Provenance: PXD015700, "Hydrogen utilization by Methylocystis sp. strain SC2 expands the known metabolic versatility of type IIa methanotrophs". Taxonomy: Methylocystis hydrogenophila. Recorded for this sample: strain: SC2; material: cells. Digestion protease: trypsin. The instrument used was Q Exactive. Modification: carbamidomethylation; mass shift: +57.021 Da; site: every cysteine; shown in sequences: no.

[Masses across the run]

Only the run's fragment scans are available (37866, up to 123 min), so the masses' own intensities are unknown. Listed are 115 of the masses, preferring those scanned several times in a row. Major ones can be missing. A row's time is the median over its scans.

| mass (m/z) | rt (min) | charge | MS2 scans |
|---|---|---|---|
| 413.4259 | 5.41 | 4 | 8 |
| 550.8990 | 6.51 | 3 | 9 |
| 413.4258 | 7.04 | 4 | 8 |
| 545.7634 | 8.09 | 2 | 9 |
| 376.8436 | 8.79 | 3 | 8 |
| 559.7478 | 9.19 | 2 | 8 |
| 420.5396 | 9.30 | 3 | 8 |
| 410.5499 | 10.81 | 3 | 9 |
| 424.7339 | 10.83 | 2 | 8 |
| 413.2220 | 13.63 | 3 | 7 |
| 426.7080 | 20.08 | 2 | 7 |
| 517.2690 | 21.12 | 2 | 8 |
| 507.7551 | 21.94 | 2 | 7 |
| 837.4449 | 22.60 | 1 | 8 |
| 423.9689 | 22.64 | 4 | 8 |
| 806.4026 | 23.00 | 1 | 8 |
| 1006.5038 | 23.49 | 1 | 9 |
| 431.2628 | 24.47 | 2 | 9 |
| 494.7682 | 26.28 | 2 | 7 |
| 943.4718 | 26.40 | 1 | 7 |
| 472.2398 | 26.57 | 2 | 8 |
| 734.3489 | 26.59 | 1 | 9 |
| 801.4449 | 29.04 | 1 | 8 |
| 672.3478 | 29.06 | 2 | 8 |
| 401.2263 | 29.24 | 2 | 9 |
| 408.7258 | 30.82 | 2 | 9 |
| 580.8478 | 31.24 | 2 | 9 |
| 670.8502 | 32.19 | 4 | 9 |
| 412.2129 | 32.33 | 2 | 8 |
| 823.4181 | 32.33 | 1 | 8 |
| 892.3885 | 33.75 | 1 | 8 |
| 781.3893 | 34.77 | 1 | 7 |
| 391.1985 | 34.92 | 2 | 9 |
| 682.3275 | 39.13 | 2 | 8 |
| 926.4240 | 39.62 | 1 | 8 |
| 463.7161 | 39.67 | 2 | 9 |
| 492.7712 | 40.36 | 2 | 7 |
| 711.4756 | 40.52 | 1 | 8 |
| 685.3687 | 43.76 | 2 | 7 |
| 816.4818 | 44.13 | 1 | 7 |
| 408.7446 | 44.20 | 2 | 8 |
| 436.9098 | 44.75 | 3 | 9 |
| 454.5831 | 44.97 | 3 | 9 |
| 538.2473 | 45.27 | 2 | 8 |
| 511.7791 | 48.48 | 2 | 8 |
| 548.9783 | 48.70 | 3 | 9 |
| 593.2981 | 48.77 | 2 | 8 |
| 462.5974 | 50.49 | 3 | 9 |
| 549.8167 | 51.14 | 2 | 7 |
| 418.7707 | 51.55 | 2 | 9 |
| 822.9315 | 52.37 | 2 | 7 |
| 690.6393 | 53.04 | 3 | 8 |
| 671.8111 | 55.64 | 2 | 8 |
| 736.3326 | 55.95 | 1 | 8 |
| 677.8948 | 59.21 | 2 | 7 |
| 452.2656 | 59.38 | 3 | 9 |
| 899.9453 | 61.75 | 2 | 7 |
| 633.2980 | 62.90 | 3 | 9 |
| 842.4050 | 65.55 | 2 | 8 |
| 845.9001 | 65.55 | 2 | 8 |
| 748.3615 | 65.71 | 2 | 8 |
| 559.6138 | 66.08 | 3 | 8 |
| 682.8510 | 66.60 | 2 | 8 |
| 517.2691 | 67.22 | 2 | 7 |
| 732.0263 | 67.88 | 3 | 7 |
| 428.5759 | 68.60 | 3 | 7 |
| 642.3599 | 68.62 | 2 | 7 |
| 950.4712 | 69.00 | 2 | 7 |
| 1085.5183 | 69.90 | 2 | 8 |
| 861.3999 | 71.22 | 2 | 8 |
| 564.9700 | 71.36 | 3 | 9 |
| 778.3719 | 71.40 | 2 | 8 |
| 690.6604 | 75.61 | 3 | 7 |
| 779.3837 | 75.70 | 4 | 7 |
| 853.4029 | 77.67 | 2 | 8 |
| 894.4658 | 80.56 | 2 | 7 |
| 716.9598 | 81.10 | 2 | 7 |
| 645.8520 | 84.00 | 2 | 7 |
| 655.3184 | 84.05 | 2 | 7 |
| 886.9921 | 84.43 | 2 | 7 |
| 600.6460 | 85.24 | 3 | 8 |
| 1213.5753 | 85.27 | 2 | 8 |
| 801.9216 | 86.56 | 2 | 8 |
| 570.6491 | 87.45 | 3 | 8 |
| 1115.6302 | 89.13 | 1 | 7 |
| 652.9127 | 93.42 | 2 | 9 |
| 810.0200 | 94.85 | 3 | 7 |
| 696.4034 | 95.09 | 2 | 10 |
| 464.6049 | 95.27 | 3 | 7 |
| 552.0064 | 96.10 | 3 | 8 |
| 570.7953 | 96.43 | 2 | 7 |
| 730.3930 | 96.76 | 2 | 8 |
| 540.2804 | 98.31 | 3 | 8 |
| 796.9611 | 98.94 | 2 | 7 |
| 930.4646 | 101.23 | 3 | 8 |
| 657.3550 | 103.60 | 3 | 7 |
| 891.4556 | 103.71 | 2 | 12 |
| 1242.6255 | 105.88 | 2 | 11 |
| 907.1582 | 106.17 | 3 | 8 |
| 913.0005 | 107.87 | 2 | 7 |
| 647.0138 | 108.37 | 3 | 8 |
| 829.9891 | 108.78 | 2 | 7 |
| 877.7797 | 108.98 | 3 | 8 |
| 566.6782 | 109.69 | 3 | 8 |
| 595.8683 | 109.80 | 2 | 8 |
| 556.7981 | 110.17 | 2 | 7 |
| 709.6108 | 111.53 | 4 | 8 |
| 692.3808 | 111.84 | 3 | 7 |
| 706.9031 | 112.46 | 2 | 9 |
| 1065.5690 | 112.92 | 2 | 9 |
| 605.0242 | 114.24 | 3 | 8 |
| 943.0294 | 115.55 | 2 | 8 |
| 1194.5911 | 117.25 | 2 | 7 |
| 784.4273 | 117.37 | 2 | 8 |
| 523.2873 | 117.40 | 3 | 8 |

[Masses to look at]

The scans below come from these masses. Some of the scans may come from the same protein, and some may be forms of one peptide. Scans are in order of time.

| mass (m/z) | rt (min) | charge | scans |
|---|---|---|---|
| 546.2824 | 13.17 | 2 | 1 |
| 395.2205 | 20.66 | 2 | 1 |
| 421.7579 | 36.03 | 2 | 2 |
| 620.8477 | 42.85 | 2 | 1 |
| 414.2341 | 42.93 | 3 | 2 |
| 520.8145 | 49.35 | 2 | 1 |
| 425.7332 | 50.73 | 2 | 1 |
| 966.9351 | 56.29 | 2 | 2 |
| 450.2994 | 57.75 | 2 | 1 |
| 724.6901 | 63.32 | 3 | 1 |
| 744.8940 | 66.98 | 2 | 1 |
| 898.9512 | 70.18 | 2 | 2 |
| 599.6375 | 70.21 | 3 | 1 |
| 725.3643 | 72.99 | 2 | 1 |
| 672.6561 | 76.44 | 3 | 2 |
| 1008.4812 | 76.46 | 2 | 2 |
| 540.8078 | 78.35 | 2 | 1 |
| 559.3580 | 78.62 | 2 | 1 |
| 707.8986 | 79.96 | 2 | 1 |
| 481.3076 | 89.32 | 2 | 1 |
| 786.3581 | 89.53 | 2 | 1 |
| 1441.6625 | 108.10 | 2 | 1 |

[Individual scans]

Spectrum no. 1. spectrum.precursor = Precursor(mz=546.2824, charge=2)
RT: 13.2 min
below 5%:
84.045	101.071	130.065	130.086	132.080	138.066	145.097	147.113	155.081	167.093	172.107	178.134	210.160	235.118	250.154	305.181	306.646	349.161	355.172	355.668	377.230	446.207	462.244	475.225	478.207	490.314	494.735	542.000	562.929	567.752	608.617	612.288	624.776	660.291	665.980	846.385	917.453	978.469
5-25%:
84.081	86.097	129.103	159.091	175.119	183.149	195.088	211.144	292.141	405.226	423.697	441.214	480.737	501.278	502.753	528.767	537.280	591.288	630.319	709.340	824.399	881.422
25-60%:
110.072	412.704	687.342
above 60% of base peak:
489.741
Identified fragments:
175.119,y1
501.278,y4
630.319,y5
687.342,y6
824.399,y7
412.704,y7²⁺
881.422,y8
441.214,y8²⁺
978.469,y9
489.741,y9²⁺
211.144,b2
405.226,b4
462.244,b5
591.288,b6
917.453,b9
480.737,y9-H2O²⁺
250.154,b3-H2O
183.149,a2
377.230,a4
537.280,p-H2O²⁺
155.081,internal PG
167.093,internal GH-CO
195.088,internal GH
292.141,internal PGH
349.161,internal PGHG
478.207,internal PGHGE
84.045,imm(E-H2O)
86.097,imm(L/I)
101.071,imm(Q)
110.072,imm(H)
Interpretation: LPGHGEPTQR, 99%
Protein: 4-hydroxyphenylpyruvate dioxygenase (hppD, A0A3G8M8X4, Methylocystis rosea)

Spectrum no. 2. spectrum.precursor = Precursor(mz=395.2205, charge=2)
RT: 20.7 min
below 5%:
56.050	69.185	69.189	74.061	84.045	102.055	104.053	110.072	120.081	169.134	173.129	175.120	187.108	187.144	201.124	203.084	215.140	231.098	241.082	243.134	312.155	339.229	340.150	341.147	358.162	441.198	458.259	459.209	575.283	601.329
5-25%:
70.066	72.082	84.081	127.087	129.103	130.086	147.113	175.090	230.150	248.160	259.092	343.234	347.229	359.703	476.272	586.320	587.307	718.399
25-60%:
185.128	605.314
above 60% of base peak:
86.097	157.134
Identified fragments:
147.113,y1
248.160,y2
347.229,y3
476.272,y4
605.314,y5
718.399,y6
359.703,y6²⁺
185.128,b2
129.103,y1-H2O
130.086,y1-NH3
230.150,y2-H2O
458.259,y4-H2O
587.307,y5-H2O
157.134,a2
173.129,internal VT-CO
201.124,internal VT
215.140,internal LE-CO
231.098,internal EE-CO
241.082,internal EE-H2O
243.134,internal LE
259.092,internal EE
340.150,internal EEV-H2O
358.162,internal EEV
459.209,internal EEVT
72.082,imm(V)
74.061,imm(T)
84.045,imm(E-H2O)
84.081,imm(K-NH3)
86.097,imm(L/I)
102.055,imm(E)
Interpretation: ALEEVTK, 98%
Protein: Lon protease (lon, A0ABX6ELR3, Methylocystis rosea)

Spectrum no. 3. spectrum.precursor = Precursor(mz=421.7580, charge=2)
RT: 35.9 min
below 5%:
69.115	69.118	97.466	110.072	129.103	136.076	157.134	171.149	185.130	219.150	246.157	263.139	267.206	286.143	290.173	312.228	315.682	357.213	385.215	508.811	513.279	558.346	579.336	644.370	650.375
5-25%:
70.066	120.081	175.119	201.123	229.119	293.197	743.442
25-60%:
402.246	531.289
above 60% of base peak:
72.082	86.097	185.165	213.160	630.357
Identified fragments:
175.119,y1
246.157,y2
402.246,y4
531.289,y5
630.357,y6
315.682,y6²⁺
743.442,y7
213.160,b2
312.228,b3
385.215,y4-NH3
513.279,y5-H2O
185.165,a2
201.123,internal VE-CO
229.119,internal VE
286.143,internal VEG
72.082,imm(V)
86.097,imm(L/I)
Interpretation: VLVEGVAR, 99%
Protein: Lon protease (lon, A0ABX6ELR3, Methylocystis rosea)

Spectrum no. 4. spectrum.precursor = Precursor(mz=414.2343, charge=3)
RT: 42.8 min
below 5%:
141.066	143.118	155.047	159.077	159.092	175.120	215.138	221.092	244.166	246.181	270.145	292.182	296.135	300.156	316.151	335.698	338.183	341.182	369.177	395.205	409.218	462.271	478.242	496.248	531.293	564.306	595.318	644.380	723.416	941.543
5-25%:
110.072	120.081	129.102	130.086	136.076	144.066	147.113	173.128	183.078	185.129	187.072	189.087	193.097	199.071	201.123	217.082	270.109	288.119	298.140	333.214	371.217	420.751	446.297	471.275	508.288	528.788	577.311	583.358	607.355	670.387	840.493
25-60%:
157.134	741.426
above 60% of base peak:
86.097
Identified fragments:
147.113,y1
246.181,y2
333.214,y3
446.297,y4
583.358,y5
292.182,y5²⁺
670.387,y6
335.698,y6²⁺
741.426,y7
371.217,y7²⁺
840.493,y8
420.751,y8²⁺
941.543,y9
471.275,y9²⁺
528.788,y10²⁺
564.306,y11²⁺
185.129,b2
300.156,b3
129.102,y1-H2O
130.086,y1-NH3
215.138,y4-NH3²⁺
723.416,y7-H2O
462.271,y9-H2O²⁺
157.134,a2
141.066,internal AS-H2O
159.077,internal AS
173.128,internal TV-CO
187.072,internal AD
189.087,internal DT-CO
199.071,internal DT-H2O
201.123,internal TV
217.082,internal DT
270.109,internal ADT-H2O
288.119,internal ADT
296.135,internal ASH
298.140,internal DTV-H2O
316.151,internal DTV
338.183,internal SHL
395.205,internal VASH
409.218,internal ASHL
86.097,imm(L/I)
110.072,imm(H)
Interpretation: LADTVASHLSVK, 99%
Protein: Lon protease (lon, A0ABX6ELR3, Methylocystis rosea)

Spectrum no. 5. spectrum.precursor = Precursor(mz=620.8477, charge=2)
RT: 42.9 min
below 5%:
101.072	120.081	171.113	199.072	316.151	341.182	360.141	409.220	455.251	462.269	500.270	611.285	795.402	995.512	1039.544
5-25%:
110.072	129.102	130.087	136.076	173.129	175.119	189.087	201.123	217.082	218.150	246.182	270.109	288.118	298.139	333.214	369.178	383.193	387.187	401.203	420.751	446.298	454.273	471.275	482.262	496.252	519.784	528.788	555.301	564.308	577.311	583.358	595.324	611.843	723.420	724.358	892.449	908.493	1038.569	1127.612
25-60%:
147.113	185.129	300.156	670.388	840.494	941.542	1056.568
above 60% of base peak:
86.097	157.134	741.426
Same neutral mass as scan 4, in a different charge state and at about the same time. The peaks in common include that scan's y6, y7, y8, y8²⁺, y9, y9²⁺, y10²⁺ and y11²⁺.
Identified fragments:
147.113,y1
246.182,y2
333.214,y3
446.298,y4
583.358,y5
670.388,y6
741.426,y7
840.494,y8
420.751,y8²⁺
941.542,y9
471.275,y9²⁺
1056.568,y10
528.788,y10²⁺
1127.612,y11
564.308,y11²⁺
185.129,b2
300.156,b3
401.203,b4
500.270,b5
795.402,b8
995.512,b10
129.102,y1-H2O
130.087,y1-NH3
723.420,y7-H2O
462.269,y9-H2O²⁺
1039.544,y10-NH3
519.784,y10-H2O²⁺
555.301,y11-H2O²⁺
383.193,b4-H2O
482.262,b5-H2O
157.134,a2
611.843,p-H2O²⁺
171.113,internal VA
173.129,internal TV-CO
189.087,internal DT-CO
199.072,internal DT-H2O
201.123,internal TV
217.082,internal DT
270.109,internal ADT-H2O
288.118,internal ADT
298.139,internal DTV-H2O
316.151,internal DTV
387.187,internal ADTV
409.220,internal ASHL
86.097,imm(L/I)
110.072,imm(H)
Interpretation: LADTVASHLSVK, 99%
Protein: Lon protease (lon, A0ABX6ELR3, Methylocystis rosea)

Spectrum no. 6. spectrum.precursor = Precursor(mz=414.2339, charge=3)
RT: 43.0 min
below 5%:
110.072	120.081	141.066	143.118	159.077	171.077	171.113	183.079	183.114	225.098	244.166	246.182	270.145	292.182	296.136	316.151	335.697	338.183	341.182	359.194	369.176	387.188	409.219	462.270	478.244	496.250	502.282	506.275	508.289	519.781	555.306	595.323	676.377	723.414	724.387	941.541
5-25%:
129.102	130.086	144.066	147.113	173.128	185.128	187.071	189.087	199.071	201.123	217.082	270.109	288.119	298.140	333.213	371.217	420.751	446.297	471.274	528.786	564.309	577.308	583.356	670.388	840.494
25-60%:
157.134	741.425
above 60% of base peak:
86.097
Same neutral mass as scan 5, in a different charge state and at about the same time. The peaks in common include that scan's y6, y7, y8, y8²⁺, y9, y9²⁺, y10²⁺ and y11²⁺.
Identified fragments:
147.113,y1
246.182,y2
333.213,y3
446.297,y4
583.356,y5
292.182,y5²⁺
670.388,y6
335.697,y6²⁺
741.425,y7
371.217,y7²⁺
840.494,y8
420.751,y8²⁺
941.541,y9
471.274,y9²⁺
528.786,y10²⁺
564.309,y11²⁺
185.128,b2
129.102,y1-H2O
130.086,y1-NH3
723.414,y7-H2O
462.270,y9-H2O²⁺
519.781,y10-H2O²⁺
555.306,y11-H2O²⁺
157.134,a2
141.066,internal AS-H2O
143.118,internal VA-CO
159.077,internal AS
171.113,internal VA
173.128,internal TV-CO
183.114,internal TV-H2O
187.071,internal AD
189.087,internal DT-CO
199.071,internal DT-H2O
201.123,internal TV
217.082,internal DT
225.098,internal SH
270.109,internal ADT-H2O
288.119,internal ADT
296.136,internal ASH
298.140,internal DTV-H2O
316.151,internal DTV
338.183,internal SHL
359.194,internal TVAS
387.188,internal ADTV
409.219,internal ASHL
86.097,imm(L/I)
110.072,imm(H)
Interpretation: LADTVASHLSVK, 99%
Protein: Lon protease (lon, A0ABX6ELR3, Methylocystis rosea)

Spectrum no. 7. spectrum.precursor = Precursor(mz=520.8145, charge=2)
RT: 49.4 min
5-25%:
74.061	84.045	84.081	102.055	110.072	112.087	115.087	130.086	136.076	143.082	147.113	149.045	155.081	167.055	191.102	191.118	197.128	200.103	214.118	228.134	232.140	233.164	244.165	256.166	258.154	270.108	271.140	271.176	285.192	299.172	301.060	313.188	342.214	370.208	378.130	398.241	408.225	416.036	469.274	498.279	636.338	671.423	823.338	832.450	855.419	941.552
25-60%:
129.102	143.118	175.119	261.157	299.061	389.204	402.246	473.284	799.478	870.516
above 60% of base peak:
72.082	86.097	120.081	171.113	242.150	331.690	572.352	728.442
Identified fragments: none made
Interpretation: no peptide assigned

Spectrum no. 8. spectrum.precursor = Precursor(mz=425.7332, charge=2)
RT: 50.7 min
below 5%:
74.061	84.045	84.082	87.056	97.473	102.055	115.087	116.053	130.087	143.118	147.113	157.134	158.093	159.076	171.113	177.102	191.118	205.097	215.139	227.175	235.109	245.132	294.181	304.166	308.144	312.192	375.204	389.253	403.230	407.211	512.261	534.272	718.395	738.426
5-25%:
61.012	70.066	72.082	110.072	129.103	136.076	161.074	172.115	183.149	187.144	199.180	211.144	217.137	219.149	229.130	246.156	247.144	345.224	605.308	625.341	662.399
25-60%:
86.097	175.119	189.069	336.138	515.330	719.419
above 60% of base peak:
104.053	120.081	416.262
Identified fragments:
175.119,y1
246.156,y2
345.224,y3
416.262,y4
515.330,y5
662.399,y6
719.419,y7
189.069,b2
336.138,b3
605.308,b6
158.093,y1-NH3
229.130,y2-NH3
161.074,a2
308.144,a3
143.118,internal VA-CO
171.113,internal VA
177.102,internal GF-CO
205.097,internal GF
219.149,internal FV-CO
247.144,internal FV
304.166,internal GFV
375.204,internal GFVA
72.082,imm(V)
104.053,imm(M)
120.081,imm(F)
Interpretation: MGFVAVAR, 99%
Protein: 4-hydroxyphenylpyruvate dioxygenase (hppD, A0A3G8M8X4, Methylocystis rosea)

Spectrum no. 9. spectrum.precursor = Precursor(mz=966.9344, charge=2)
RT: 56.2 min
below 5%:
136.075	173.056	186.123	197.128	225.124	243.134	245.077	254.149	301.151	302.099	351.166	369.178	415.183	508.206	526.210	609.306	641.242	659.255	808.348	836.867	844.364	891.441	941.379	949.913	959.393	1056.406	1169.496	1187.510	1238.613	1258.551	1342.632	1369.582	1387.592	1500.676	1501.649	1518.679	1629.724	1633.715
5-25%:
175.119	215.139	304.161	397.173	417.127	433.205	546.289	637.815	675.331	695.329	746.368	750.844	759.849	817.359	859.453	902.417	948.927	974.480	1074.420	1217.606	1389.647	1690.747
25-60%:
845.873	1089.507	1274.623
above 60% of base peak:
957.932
Identified fragments:
175.119,y1
304.161,y2
433.205,y3
546.289,y4
675.331,y5
746.368,y6
859.453,y7
974.480,y8
1089.507,y9
1217.606,y10
609.306,y10²⁺
1274.623,y11
637.815,y11²⁺
1389.647,y12
695.329,y12²⁺
1518.679,y13
759.849,y13²⁺
1633.715,y14
817.359,y14²⁺
1690.747,y15
845.873,y15²⁺
902.417,y16²⁺
243.134,b2
415.183,b4
659.255,b6
844.364,b8
959.393,b9
1074.420,b10
1187.510,b11
1258.551,b12
1387.592,b13
1500.676,b14
750.844,b14²⁺
1629.724,b15
1501.649,y13-NH3
836.867,y15-H2O²⁺
225.124,b2-H2O
397.173,b4-H2O
526.210,b5-H2O
641.242,b6-H2O
941.379,b9-H2O
1056.406,b10-H2O
1169.496,b11-H2O
1369.582,b13-H2O
215.139,a2
957.932,p-H2O²⁺
173.056,internal GD
186.123,internal GK
245.077,internal DE
301.151,internal DGK
302.099,internal GDE
417.127,internal GDED
Interpretation: ELGDEDGKDDLAELEER, 99%
Protein: Lon protease (lon, A0ABX6ELR3, Methylocystis rosea)

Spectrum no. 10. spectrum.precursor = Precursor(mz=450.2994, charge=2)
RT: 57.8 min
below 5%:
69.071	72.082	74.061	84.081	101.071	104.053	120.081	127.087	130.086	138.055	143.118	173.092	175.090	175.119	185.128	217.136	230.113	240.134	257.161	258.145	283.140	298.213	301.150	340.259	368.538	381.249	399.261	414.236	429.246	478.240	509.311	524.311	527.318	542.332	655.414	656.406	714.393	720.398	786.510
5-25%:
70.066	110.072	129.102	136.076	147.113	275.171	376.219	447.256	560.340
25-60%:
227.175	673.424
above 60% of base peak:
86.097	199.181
Identified fragments:
147.113,y1
275.171,y2
376.219,y3
447.256,y4
560.340,y5
673.424,y6
786.510,y7
227.175,b2
340.259,b3
129.102,y1-H2O
130.086,y1-NH3
257.161,y2-H2O
258.145,y2-NH3
429.246,y4-H2O
542.332,y5-H2O
655.414,y6-H2O
199.181,a2
173.092,internal AT
185.128,internal LA
230.113,internal TQ
283.140,internal ATQ-H2O
298.213,internal LLA
301.150,internal ATQ
399.261,internal LLAT
414.236,internal LATQ
74.061,imm(T)
84.081,imm(K-NH3)
86.097,imm(L/I)
101.071,imm(Q)
Interpretation: LILLATQK, 99%
Protein: Lon protease (lon, A0ABX6ELR3, Methylocystis rosea)

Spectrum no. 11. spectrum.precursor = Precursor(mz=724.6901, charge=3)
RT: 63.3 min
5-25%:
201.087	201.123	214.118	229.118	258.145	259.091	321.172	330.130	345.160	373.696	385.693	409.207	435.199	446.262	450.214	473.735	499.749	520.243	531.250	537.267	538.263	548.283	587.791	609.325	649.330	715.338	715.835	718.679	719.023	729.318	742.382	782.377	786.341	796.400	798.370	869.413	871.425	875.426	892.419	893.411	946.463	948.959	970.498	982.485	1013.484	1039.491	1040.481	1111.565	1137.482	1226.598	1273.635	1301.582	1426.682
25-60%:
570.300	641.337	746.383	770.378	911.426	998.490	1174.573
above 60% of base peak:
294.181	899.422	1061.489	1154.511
Identified fragments: none made
Interpretation: no confident match

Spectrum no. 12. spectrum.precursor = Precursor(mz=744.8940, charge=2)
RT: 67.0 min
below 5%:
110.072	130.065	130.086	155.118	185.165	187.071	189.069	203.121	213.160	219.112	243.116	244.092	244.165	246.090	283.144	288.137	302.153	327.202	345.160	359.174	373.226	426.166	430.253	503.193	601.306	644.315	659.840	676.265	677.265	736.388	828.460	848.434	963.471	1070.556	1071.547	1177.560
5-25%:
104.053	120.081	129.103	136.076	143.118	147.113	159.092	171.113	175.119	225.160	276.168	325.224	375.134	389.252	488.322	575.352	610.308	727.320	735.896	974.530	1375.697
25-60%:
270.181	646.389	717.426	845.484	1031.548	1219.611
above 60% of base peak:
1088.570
Identified fragments:
175.119,y1
276.168,y2
389.252,y3
488.322,y4
575.352,y5
646.389,y6
717.426,y7
845.484,y8
974.530,y9
1031.548,y10
1088.570,y11
1219.611,y12
610.308,y12²⁺
659.840,y13²⁺
1375.697,y14
171.113,b2
270.181,b3
828.460,y8-NH3
1070.556,y11-H2O
1071.547,y11-NH3
601.306,y12-H2O²⁺
143.118,a2
735.896,p-H2O²⁺
736.388,p-NH3²⁺
185.165,internal VL-CO
187.071,internal GE
189.069,internal MG
213.160,internal VL
244.092,internal GGE
246.090,internal MGG
288.137,internal GVM
345.160,internal GVMG
375.134,internal MGGE
104.053,imm(M)
Interpretation: IGVMGGEQAASVLTR, 99%
Protein: Methylcrotonoyl-CoA carboxylase (F7D13_12815, A0ABX6EJB0, Methylocystis rosea)

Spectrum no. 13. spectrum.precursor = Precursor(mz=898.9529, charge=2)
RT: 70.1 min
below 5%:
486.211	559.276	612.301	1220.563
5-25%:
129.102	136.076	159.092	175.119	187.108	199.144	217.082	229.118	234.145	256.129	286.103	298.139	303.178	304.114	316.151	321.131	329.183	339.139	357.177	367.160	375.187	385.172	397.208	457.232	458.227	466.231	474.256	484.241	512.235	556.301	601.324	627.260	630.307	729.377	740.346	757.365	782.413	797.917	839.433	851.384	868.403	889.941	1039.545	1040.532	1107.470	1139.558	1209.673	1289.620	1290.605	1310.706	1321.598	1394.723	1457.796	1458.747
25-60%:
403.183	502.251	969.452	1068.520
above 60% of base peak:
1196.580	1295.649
Identified fragments:
234.145,y2
397.208,y3
512.235,y4
627.260,y5
740.346,y6
868.403,y7
969.452,y8
1068.520,y9
1139.558,y10
1196.580,y11
1295.649,y12
1394.723,y13
187.108,b2
403.183,b4
502.251,b5
601.324,b6
729.377,b8
129.102,y1-H2O
851.384,y7-NH3
256.129,b3-H2O
385.172,b4-H2O
484.241,b5-H2O
1039.545,b11-H2O
1040.532,b11-NH3
375.187,a4
474.256,a5
889.941,p-H2O²⁺
199.144,internal VV
217.082,internal SE
229.118,internal EV
286.103,internal SSE-H2O
298.139,internal SEV-H2O
304.114,internal SSE
316.151,internal SEV
329.183,internal VTQ
357.177,internal QID
458.227,internal TQID
136.076,imm(Y)
Interpretation: VSSEVVGAVTQIDDYSK, 99%
Protein: Lon protease (lon, A0ABX6ELR3, Methylocystis rosea)
Likely also present: SNHFTGLSLGPPLGDQR [z=2] - y1 175.119, y2 303.178, b3 339.139, b4 486.211, b7 757.365, y7 782.413, y8 839.433, y13 1310.706

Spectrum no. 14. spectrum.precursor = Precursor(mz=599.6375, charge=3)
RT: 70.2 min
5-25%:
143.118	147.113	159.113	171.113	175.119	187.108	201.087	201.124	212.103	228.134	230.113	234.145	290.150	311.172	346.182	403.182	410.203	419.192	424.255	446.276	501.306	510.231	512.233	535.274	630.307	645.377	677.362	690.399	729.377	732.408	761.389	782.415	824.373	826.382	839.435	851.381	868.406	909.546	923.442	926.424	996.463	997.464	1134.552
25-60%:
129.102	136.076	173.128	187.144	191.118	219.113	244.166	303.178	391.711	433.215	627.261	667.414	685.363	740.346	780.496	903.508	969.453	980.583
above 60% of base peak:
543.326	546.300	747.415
Same neutral mass as scan 13, at another charge and at about the same time. The peaks in common include scan 13's b4, b8, y2, y4, y5, y6, y7 and y8.
Identified fragments:
147.113,y1
234.145,y2
512.233,y4
627.261,y5
740.346,y6
868.406,y7
969.453,y8
187.108,b2
403.182,b4
729.377,b8
129.102,y1-H2O
851.381,y7-NH3
159.113,a2
136.076,imm(Y)
Interpretation: VSSEVVGAVTQIDDYSK, 99%
Protein: Lon protease (lon, A0ABX6ELR3, Methylocystis rosea)

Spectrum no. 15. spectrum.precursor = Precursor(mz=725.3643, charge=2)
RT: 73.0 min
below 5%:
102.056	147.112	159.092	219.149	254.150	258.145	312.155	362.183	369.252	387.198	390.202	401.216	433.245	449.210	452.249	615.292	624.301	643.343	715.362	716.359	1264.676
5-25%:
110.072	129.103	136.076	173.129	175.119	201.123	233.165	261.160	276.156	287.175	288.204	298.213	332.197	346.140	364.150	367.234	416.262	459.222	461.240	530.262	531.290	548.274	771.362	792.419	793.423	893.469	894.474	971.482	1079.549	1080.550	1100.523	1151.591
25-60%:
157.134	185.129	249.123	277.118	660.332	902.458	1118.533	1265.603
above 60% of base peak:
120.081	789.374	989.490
Identified fragments:
175.119,y1
288.204,y2
416.262,y3
531.290,y4
660.332,y5
789.374,y6
902.458,y7
989.490,y8
1118.533,y9
1265.603,y10
185.129,b2
332.197,b3
461.240,b4
548.274,b5
771.362,y6-H2O
971.482,y8-H2O
1100.523,y9-H2O
624.301,y10-H2O²⁺
530.262,b5-H2O
643.343,b6-H2O
157.134,a2
433.245,a4
716.359,p-H2O²⁺
173.129,internal SI-CO
201.123,internal SI
233.165,internal LF-CO
249.123,internal FE-CO
261.160,internal LF
277.118,internal FE
346.140,internal FES-H2O
364.150,internal FES
390.202,internal LFE
102.056,imm(E)
120.081,imm(F)
Interpretation: ALFESIEEDQIR, 65%; alternatively ALFESIEEDQLR, 35%
I/L variants: identical fragment masses.
Protein: 4-hydroxyphenylpyruvate dioxygenase (hppD, A0A3G8M8X4, Methylocystis rosea)

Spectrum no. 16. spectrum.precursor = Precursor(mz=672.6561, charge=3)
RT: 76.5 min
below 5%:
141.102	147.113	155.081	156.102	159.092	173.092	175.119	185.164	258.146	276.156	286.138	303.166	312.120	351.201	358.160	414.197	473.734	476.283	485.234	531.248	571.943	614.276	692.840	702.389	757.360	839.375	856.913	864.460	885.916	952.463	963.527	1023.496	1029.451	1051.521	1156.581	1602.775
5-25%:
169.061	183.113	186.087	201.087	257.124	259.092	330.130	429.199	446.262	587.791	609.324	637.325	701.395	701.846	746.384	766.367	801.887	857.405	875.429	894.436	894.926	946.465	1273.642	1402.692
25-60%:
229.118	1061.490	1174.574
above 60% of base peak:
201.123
Identified fragments:
147.113,y1
276.156,y2
446.262,y4
746.384,y6
875.429,y7
946.465,y8
473.734,y8²⁺
1061.490,y9
531.248,y9²⁺
1174.574,y10
587.791,y10²⁺
1273.642,y11
637.325,y11²⁺
1402.692,y12
701.846,y12²⁺
766.367,y13²⁺
1602.775,y14
801.887,y14²⁺
229.118,b2
286.138,b3
414.197,b4
485.234,b5
614.276,b6
692.840,y12-H2O²⁺
757.360,y13-H2O²⁺
856.913,y15-H2O²⁺
885.916,y16-NH3²⁺
201.123,a2
258.146,a3
173.092,internal AE-CO
186.087,internal GQ
201.087,internal AE
257.124,internal GQA
259.092,internal EE
312.120,internal AEE-H2O
330.130,internal AEE
358.160,internal EEV
429.199,internal AEEV
Interpretation: DLGQAEEVLDAEH[Oxidation]FGLEK, 40%
Protein: Lon protease (lon, A0ABX6ELR3, Methylocystis rosea), if the peptide is right

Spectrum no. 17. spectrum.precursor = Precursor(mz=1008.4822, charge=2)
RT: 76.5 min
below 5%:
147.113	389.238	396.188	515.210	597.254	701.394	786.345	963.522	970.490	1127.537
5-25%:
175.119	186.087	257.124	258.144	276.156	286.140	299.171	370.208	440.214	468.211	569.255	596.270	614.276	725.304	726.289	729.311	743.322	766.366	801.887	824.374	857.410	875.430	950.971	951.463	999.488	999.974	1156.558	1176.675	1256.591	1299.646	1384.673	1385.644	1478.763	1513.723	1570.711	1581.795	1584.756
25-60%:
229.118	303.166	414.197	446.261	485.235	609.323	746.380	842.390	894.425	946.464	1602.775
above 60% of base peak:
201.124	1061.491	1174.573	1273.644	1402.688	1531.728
Identified fragments:
147.113,y1
276.156,y2
389.238,y3
446.261,y4
746.380,y6
875.430,y7
946.464,y8
1061.491,y9
1174.573,y10
1273.644,y11
1402.688,y12
1531.728,y13
766.366,y13²⁺
1602.775,y14
801.887,y14²⁺
894.425,y16²⁺
950.971,y17²⁺
229.118,b2
286.140,b3
414.197,b4
485.235,b5
614.276,b6
743.322,b7
842.390,b8
1570.711,b14
857.410,y7-H2O
1156.558,y10-H2O
1384.673,y12-H2O
1513.723,y13-H2O
1584.756,y14-H2O
396.188,b4-H2O
468.211,b5-NH3
596.270,b6-H2O
597.254,b6-NH3
725.304,b7-H2O
726.289,b7-NH3
824.374,b8-H2O
201.124,a2
258.144,a3
999.974,p-NH3²⁺
186.087,internal GQ
257.124,internal GQA
299.171,internal LGQ
370.208,internal LGQA
Interpretation: DLGQAEEVLDAEH[Oxidation]FGLEK, 25%
Protein: Lon protease (lon, A0ABX6ELR3, Methylocystis rosea), if the peptide is right

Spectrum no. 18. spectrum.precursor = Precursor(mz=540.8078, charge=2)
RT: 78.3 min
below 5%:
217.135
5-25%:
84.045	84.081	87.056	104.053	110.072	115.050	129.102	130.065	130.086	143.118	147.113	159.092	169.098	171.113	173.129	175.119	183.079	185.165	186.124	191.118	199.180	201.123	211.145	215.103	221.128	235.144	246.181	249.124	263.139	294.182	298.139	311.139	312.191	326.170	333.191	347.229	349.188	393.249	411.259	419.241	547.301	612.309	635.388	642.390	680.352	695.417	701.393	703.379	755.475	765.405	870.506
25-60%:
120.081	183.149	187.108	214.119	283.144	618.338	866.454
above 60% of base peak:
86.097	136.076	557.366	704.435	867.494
Identified fragments:
147.113,y1
246.181,y2
347.229,y3
557.366,y5
704.435,y6
867.494,y7
115.050,b2
214.119,b3
129.102,y1-H2O
130.086,y1-NH3
87.056,a2
186.124,a3
173.129,internal TV-CO
183.149,internal PL-CO
201.123,internal TV
211.145,internal PL
235.144,internal VY-CO
263.139,internal VY
283.144,internal YF-CO
294.182,internal PLT-H2O
311.139,internal YF
312.191,internal PLT
411.259,internal PLTV
84.081,imm(K-NH3)
86.097,imm(L/I)
120.081,imm(F)
136.076,imm(Y)
Interpretation: GGVYFPLTVK, 99%
Protein: Methylcrotonoyl-CoA carboxylase (F7D13_12815, A0ABX6EJB0, Methylocystis rosea)

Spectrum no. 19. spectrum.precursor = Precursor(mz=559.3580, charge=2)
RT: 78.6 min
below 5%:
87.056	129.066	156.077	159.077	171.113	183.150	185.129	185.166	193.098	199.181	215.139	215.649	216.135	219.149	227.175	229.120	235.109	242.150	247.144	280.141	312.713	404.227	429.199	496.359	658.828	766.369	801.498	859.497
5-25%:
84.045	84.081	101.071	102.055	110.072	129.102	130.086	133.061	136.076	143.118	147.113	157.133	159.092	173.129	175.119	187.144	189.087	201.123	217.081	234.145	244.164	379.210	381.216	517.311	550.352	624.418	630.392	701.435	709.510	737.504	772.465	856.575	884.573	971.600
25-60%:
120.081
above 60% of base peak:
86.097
Identified fragments:
147.113,y1
234.145,y2
381.216,y3
496.359,b4
624.418,b5
312.713,b5²⁺
737.504,b6
884.573,b7
971.600,b8
129.102,y1-H2O
130.086,y1-NH3
216.135,y2-H2O
709.510,a6
856.575,a7
550.352,p-H2O²⁺
199.181,internal LL-CO
227.175,internal LL
235.109,internal FS
242.150,internal LQ
84.045,imm(Q-NH3)
84.081,imm(K-NH3)
86.097,imm(L/I)
101.071,imm(Q)
120.081,imm(F)
Interpretation: RLLLQIFSK, 99%
Protein: 4-hydroxyphenylpyruvate dioxygenase (hppD, A0A3G8M8X4, Methylocystis rosea)

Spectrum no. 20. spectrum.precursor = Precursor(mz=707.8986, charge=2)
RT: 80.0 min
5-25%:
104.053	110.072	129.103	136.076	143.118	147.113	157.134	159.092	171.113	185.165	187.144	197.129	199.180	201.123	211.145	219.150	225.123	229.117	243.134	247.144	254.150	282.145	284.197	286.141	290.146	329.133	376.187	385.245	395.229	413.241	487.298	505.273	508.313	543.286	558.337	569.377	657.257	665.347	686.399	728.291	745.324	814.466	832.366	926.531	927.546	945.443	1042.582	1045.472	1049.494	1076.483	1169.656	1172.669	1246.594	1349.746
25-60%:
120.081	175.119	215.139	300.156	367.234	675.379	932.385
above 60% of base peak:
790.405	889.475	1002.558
Identified fragments:
175.119,y1
505.273,y5
675.379,y7
790.405,y8
889.475,y9
1002.558,y10
1172.669,y12
243.134,b2
300.156,b3
413.241,b4
225.123,b2-H2O
282.145,b3-H2O
395.229,b4-H2O
508.313,b5-H2O
215.139,a2
385.245,a4
143.118,internal LG-CO
171.113,internal LG
284.197,internal LGI
286.141,internal DGL
Interpretation: ELGILVDGLTTGAR, 99%
Protein: 4-hydroxyphenylpyruvate dioxygenase (hppD, A0A3G8M8X4, Methylocystis rosea)

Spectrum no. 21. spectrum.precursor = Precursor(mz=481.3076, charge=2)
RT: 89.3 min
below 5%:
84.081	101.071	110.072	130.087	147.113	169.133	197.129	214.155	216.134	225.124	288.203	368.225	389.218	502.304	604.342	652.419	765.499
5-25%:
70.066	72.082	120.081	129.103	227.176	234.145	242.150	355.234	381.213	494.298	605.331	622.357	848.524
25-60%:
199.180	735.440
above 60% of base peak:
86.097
Compared with scan 19, the neutral mass is about 156.10 Da lighter. Recurring here: scan 19's y1, y2 and y3.
Identified fragments:
147.113,y1
234.145,y2
381.213,y3
494.298,y4
622.357,y5
735.440,y6
368.225,y6²⁺
848.524,y7
227.176,b2
129.103,y1-H2O
130.087,y1-NH3
216.134,y2-H2O
604.342,y5-H2O
605.331,y5-NH3
199.180,a2
214.155,internal LQ-CO
242.150,internal LQ
355.234,internal LLQ
389.218,internal QIF
502.304,internal LQIF
84.081,imm(K-NH3)
86.097,imm(L/I)
101.071,imm(Q)
120.081,imm(F)
Interpretation: LLLQIFSK, 99%
Protein: 4-hydroxyphenylpyruvate dioxygenase (hppD, A0A3G8M8X4, Methylocystis rosea)

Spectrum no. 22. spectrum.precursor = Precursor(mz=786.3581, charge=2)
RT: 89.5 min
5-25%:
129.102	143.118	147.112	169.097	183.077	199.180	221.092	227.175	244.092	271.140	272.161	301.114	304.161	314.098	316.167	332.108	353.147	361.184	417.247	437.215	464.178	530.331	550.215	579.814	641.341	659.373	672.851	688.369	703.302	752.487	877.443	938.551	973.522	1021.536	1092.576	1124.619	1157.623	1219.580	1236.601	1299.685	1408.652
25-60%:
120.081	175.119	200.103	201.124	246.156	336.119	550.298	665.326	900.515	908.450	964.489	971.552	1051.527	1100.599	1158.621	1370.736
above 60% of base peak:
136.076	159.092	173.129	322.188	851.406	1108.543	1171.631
Identified fragments:
175.119,y1
322.188,y2
437.215,y3
550.298,y4
665.326,y5
851.406,y6
964.489,y7
1051.527,y8
1108.543,y9
1236.601,y10
1408.652,y12
221.092,b2
336.119,b3
464.178,b4
1219.580,y10-NH3
703.302,b7-H2O
173.129,internal SI-CO
201.124,internal SI
244.092,internal DQ
301.114,internal GDQ
120.081,imm(F)
136.076,imm(Y)
159.092,imm(W)
Interpretation: YGDQGSIWDIDFR, 99%
Protein: 4-hydroxyphenylpyruvate dioxygenase (hppD, A0A3G8M8X4, Methylocystis rosea)

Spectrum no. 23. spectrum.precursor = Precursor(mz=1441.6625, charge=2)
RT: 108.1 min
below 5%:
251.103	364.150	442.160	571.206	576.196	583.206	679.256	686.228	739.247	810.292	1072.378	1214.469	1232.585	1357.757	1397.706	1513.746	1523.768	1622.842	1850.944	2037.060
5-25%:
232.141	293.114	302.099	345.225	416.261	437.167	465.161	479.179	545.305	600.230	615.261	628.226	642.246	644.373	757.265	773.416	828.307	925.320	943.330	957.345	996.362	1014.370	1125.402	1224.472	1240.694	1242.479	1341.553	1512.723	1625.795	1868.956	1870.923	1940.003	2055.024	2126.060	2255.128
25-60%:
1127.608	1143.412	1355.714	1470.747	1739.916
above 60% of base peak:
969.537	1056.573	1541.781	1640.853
Identified fragments:
232.141,y2
345.225,y3
416.261,y4
545.305,y5
644.373,y6
773.416,y7
969.537,y9
1056.573,y10
1127.608,y11
1240.694,y12
1355.714,y13
1470.747,y14
1541.781,y15
1640.853,y16
1739.916,y17
1868.956,y18
1940.003,y19
2055.024,y20
2126.060,y21
302.099,b3
465.161,b4
628.226,b5
757.265,b6
828.307,b7
943.330,b8
1014.370,b9
1143.412,b10
1242.479,b11
1341.553,b12
1523.768,y15-H2O
1622.842,y16-H2O
1850.944,y18-H2O
810.292,b7-H2O
925.320,b8-H2O
996.362,b9-H2O
1125.402,b10-H2O
1224.472,b11-H2O
437.167,a4
600.230,a5
293.114,internal YE
364.150,internal YEA
442.160,internal DYY
479.179,internal YEAD
571.206,internal DYYE
Interpretation: ADDYYEADAEVVADDLASPVEVEALGR, 99%
Protein: Lon protease (lon, A0ABX6ELR3, Methylocystis rosea)

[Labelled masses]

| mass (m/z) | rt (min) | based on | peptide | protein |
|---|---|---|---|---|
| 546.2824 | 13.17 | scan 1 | LPGHGEPTQR | hppD |
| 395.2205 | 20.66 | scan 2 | ALEEVTK | lon |
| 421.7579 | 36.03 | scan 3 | VLVEGVAR | lon |
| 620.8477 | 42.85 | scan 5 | LADTVASHLSVK | lon |
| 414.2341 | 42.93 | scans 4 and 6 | LADTVASHLSVK | lon |
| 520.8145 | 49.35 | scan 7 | unlabelled | - |
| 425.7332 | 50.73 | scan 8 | MGFVAVAR | hppD |
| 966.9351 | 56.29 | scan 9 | ELGDEDGKDDLAELEER | lon |
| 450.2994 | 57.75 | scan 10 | LILLATQK | lon |
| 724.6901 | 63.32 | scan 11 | unlabelled | - |
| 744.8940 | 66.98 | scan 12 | IGVMGGEQAASVLTR | Methylcrotonoyl-CoA carboxylase (A0ABX6EJB0) |
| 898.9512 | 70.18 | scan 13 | VSSEVVGAVTQIDDYSK | lon |
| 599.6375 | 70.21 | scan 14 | VSSEVVGAVTQIDDYSK | lon |
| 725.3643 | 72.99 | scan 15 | ALFESIEEDQIR (I or L uncertain) | hppD |
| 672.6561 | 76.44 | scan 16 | DLGQAEEVLDAEH[Oxidation]FGLEK (only a guess) | lon, if the peptide is right |
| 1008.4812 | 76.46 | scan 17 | DLGQAEEVLDAEH[Oxidation]FGLEK (only a guess) | lon, if the peptide is right |
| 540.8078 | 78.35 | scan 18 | GGVYFPLTVK | Methylcrotonoyl-CoA carboxylase (A0ABX6EJB0) |
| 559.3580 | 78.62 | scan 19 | RLLLQIFSK | hppD |
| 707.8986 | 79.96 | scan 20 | ELGILVDGLTTGAR | hppD |
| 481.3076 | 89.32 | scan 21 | LLLQIFSK | hppD |
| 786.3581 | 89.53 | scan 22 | YGDQGSIWDIDFR | hppD |
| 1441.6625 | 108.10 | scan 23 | ADDYYEADAEVVADDLASPVEVEALGR | lon |

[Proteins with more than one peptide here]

- Scans 1, 8, 15, 19, 20, 21 and 22: 7 peptides of 4-hydroxyphenylpyruvate dioxygenase (hppD, A0A3G8M8X4, Methylocystis rosea). These scans cover residues 41-48, 138-150, 285-294, 297-319 and 345-356 of its 365 residues.
- Scans 2, 3, 4, 5, 6, 9, 10, 13, 14 and 23: 7 peptides of Lon protease (lon, A0ABX6ELR3, Methylocystis rosea). These scans cover residues 45-51, 55-62, 96-103, 112-138, 154-182 and 246-262 of its 807 residues. Scans 16 and 17 may belong here too.
- Scans 12 and 18: 2 peptides of Methylcrotonoyl-CoA carboxylase (F7D13_12815, A0ABX6EJB0, Methylocystis rosea). These scans cover residues 114-123 and 442-456 of its 535 residues.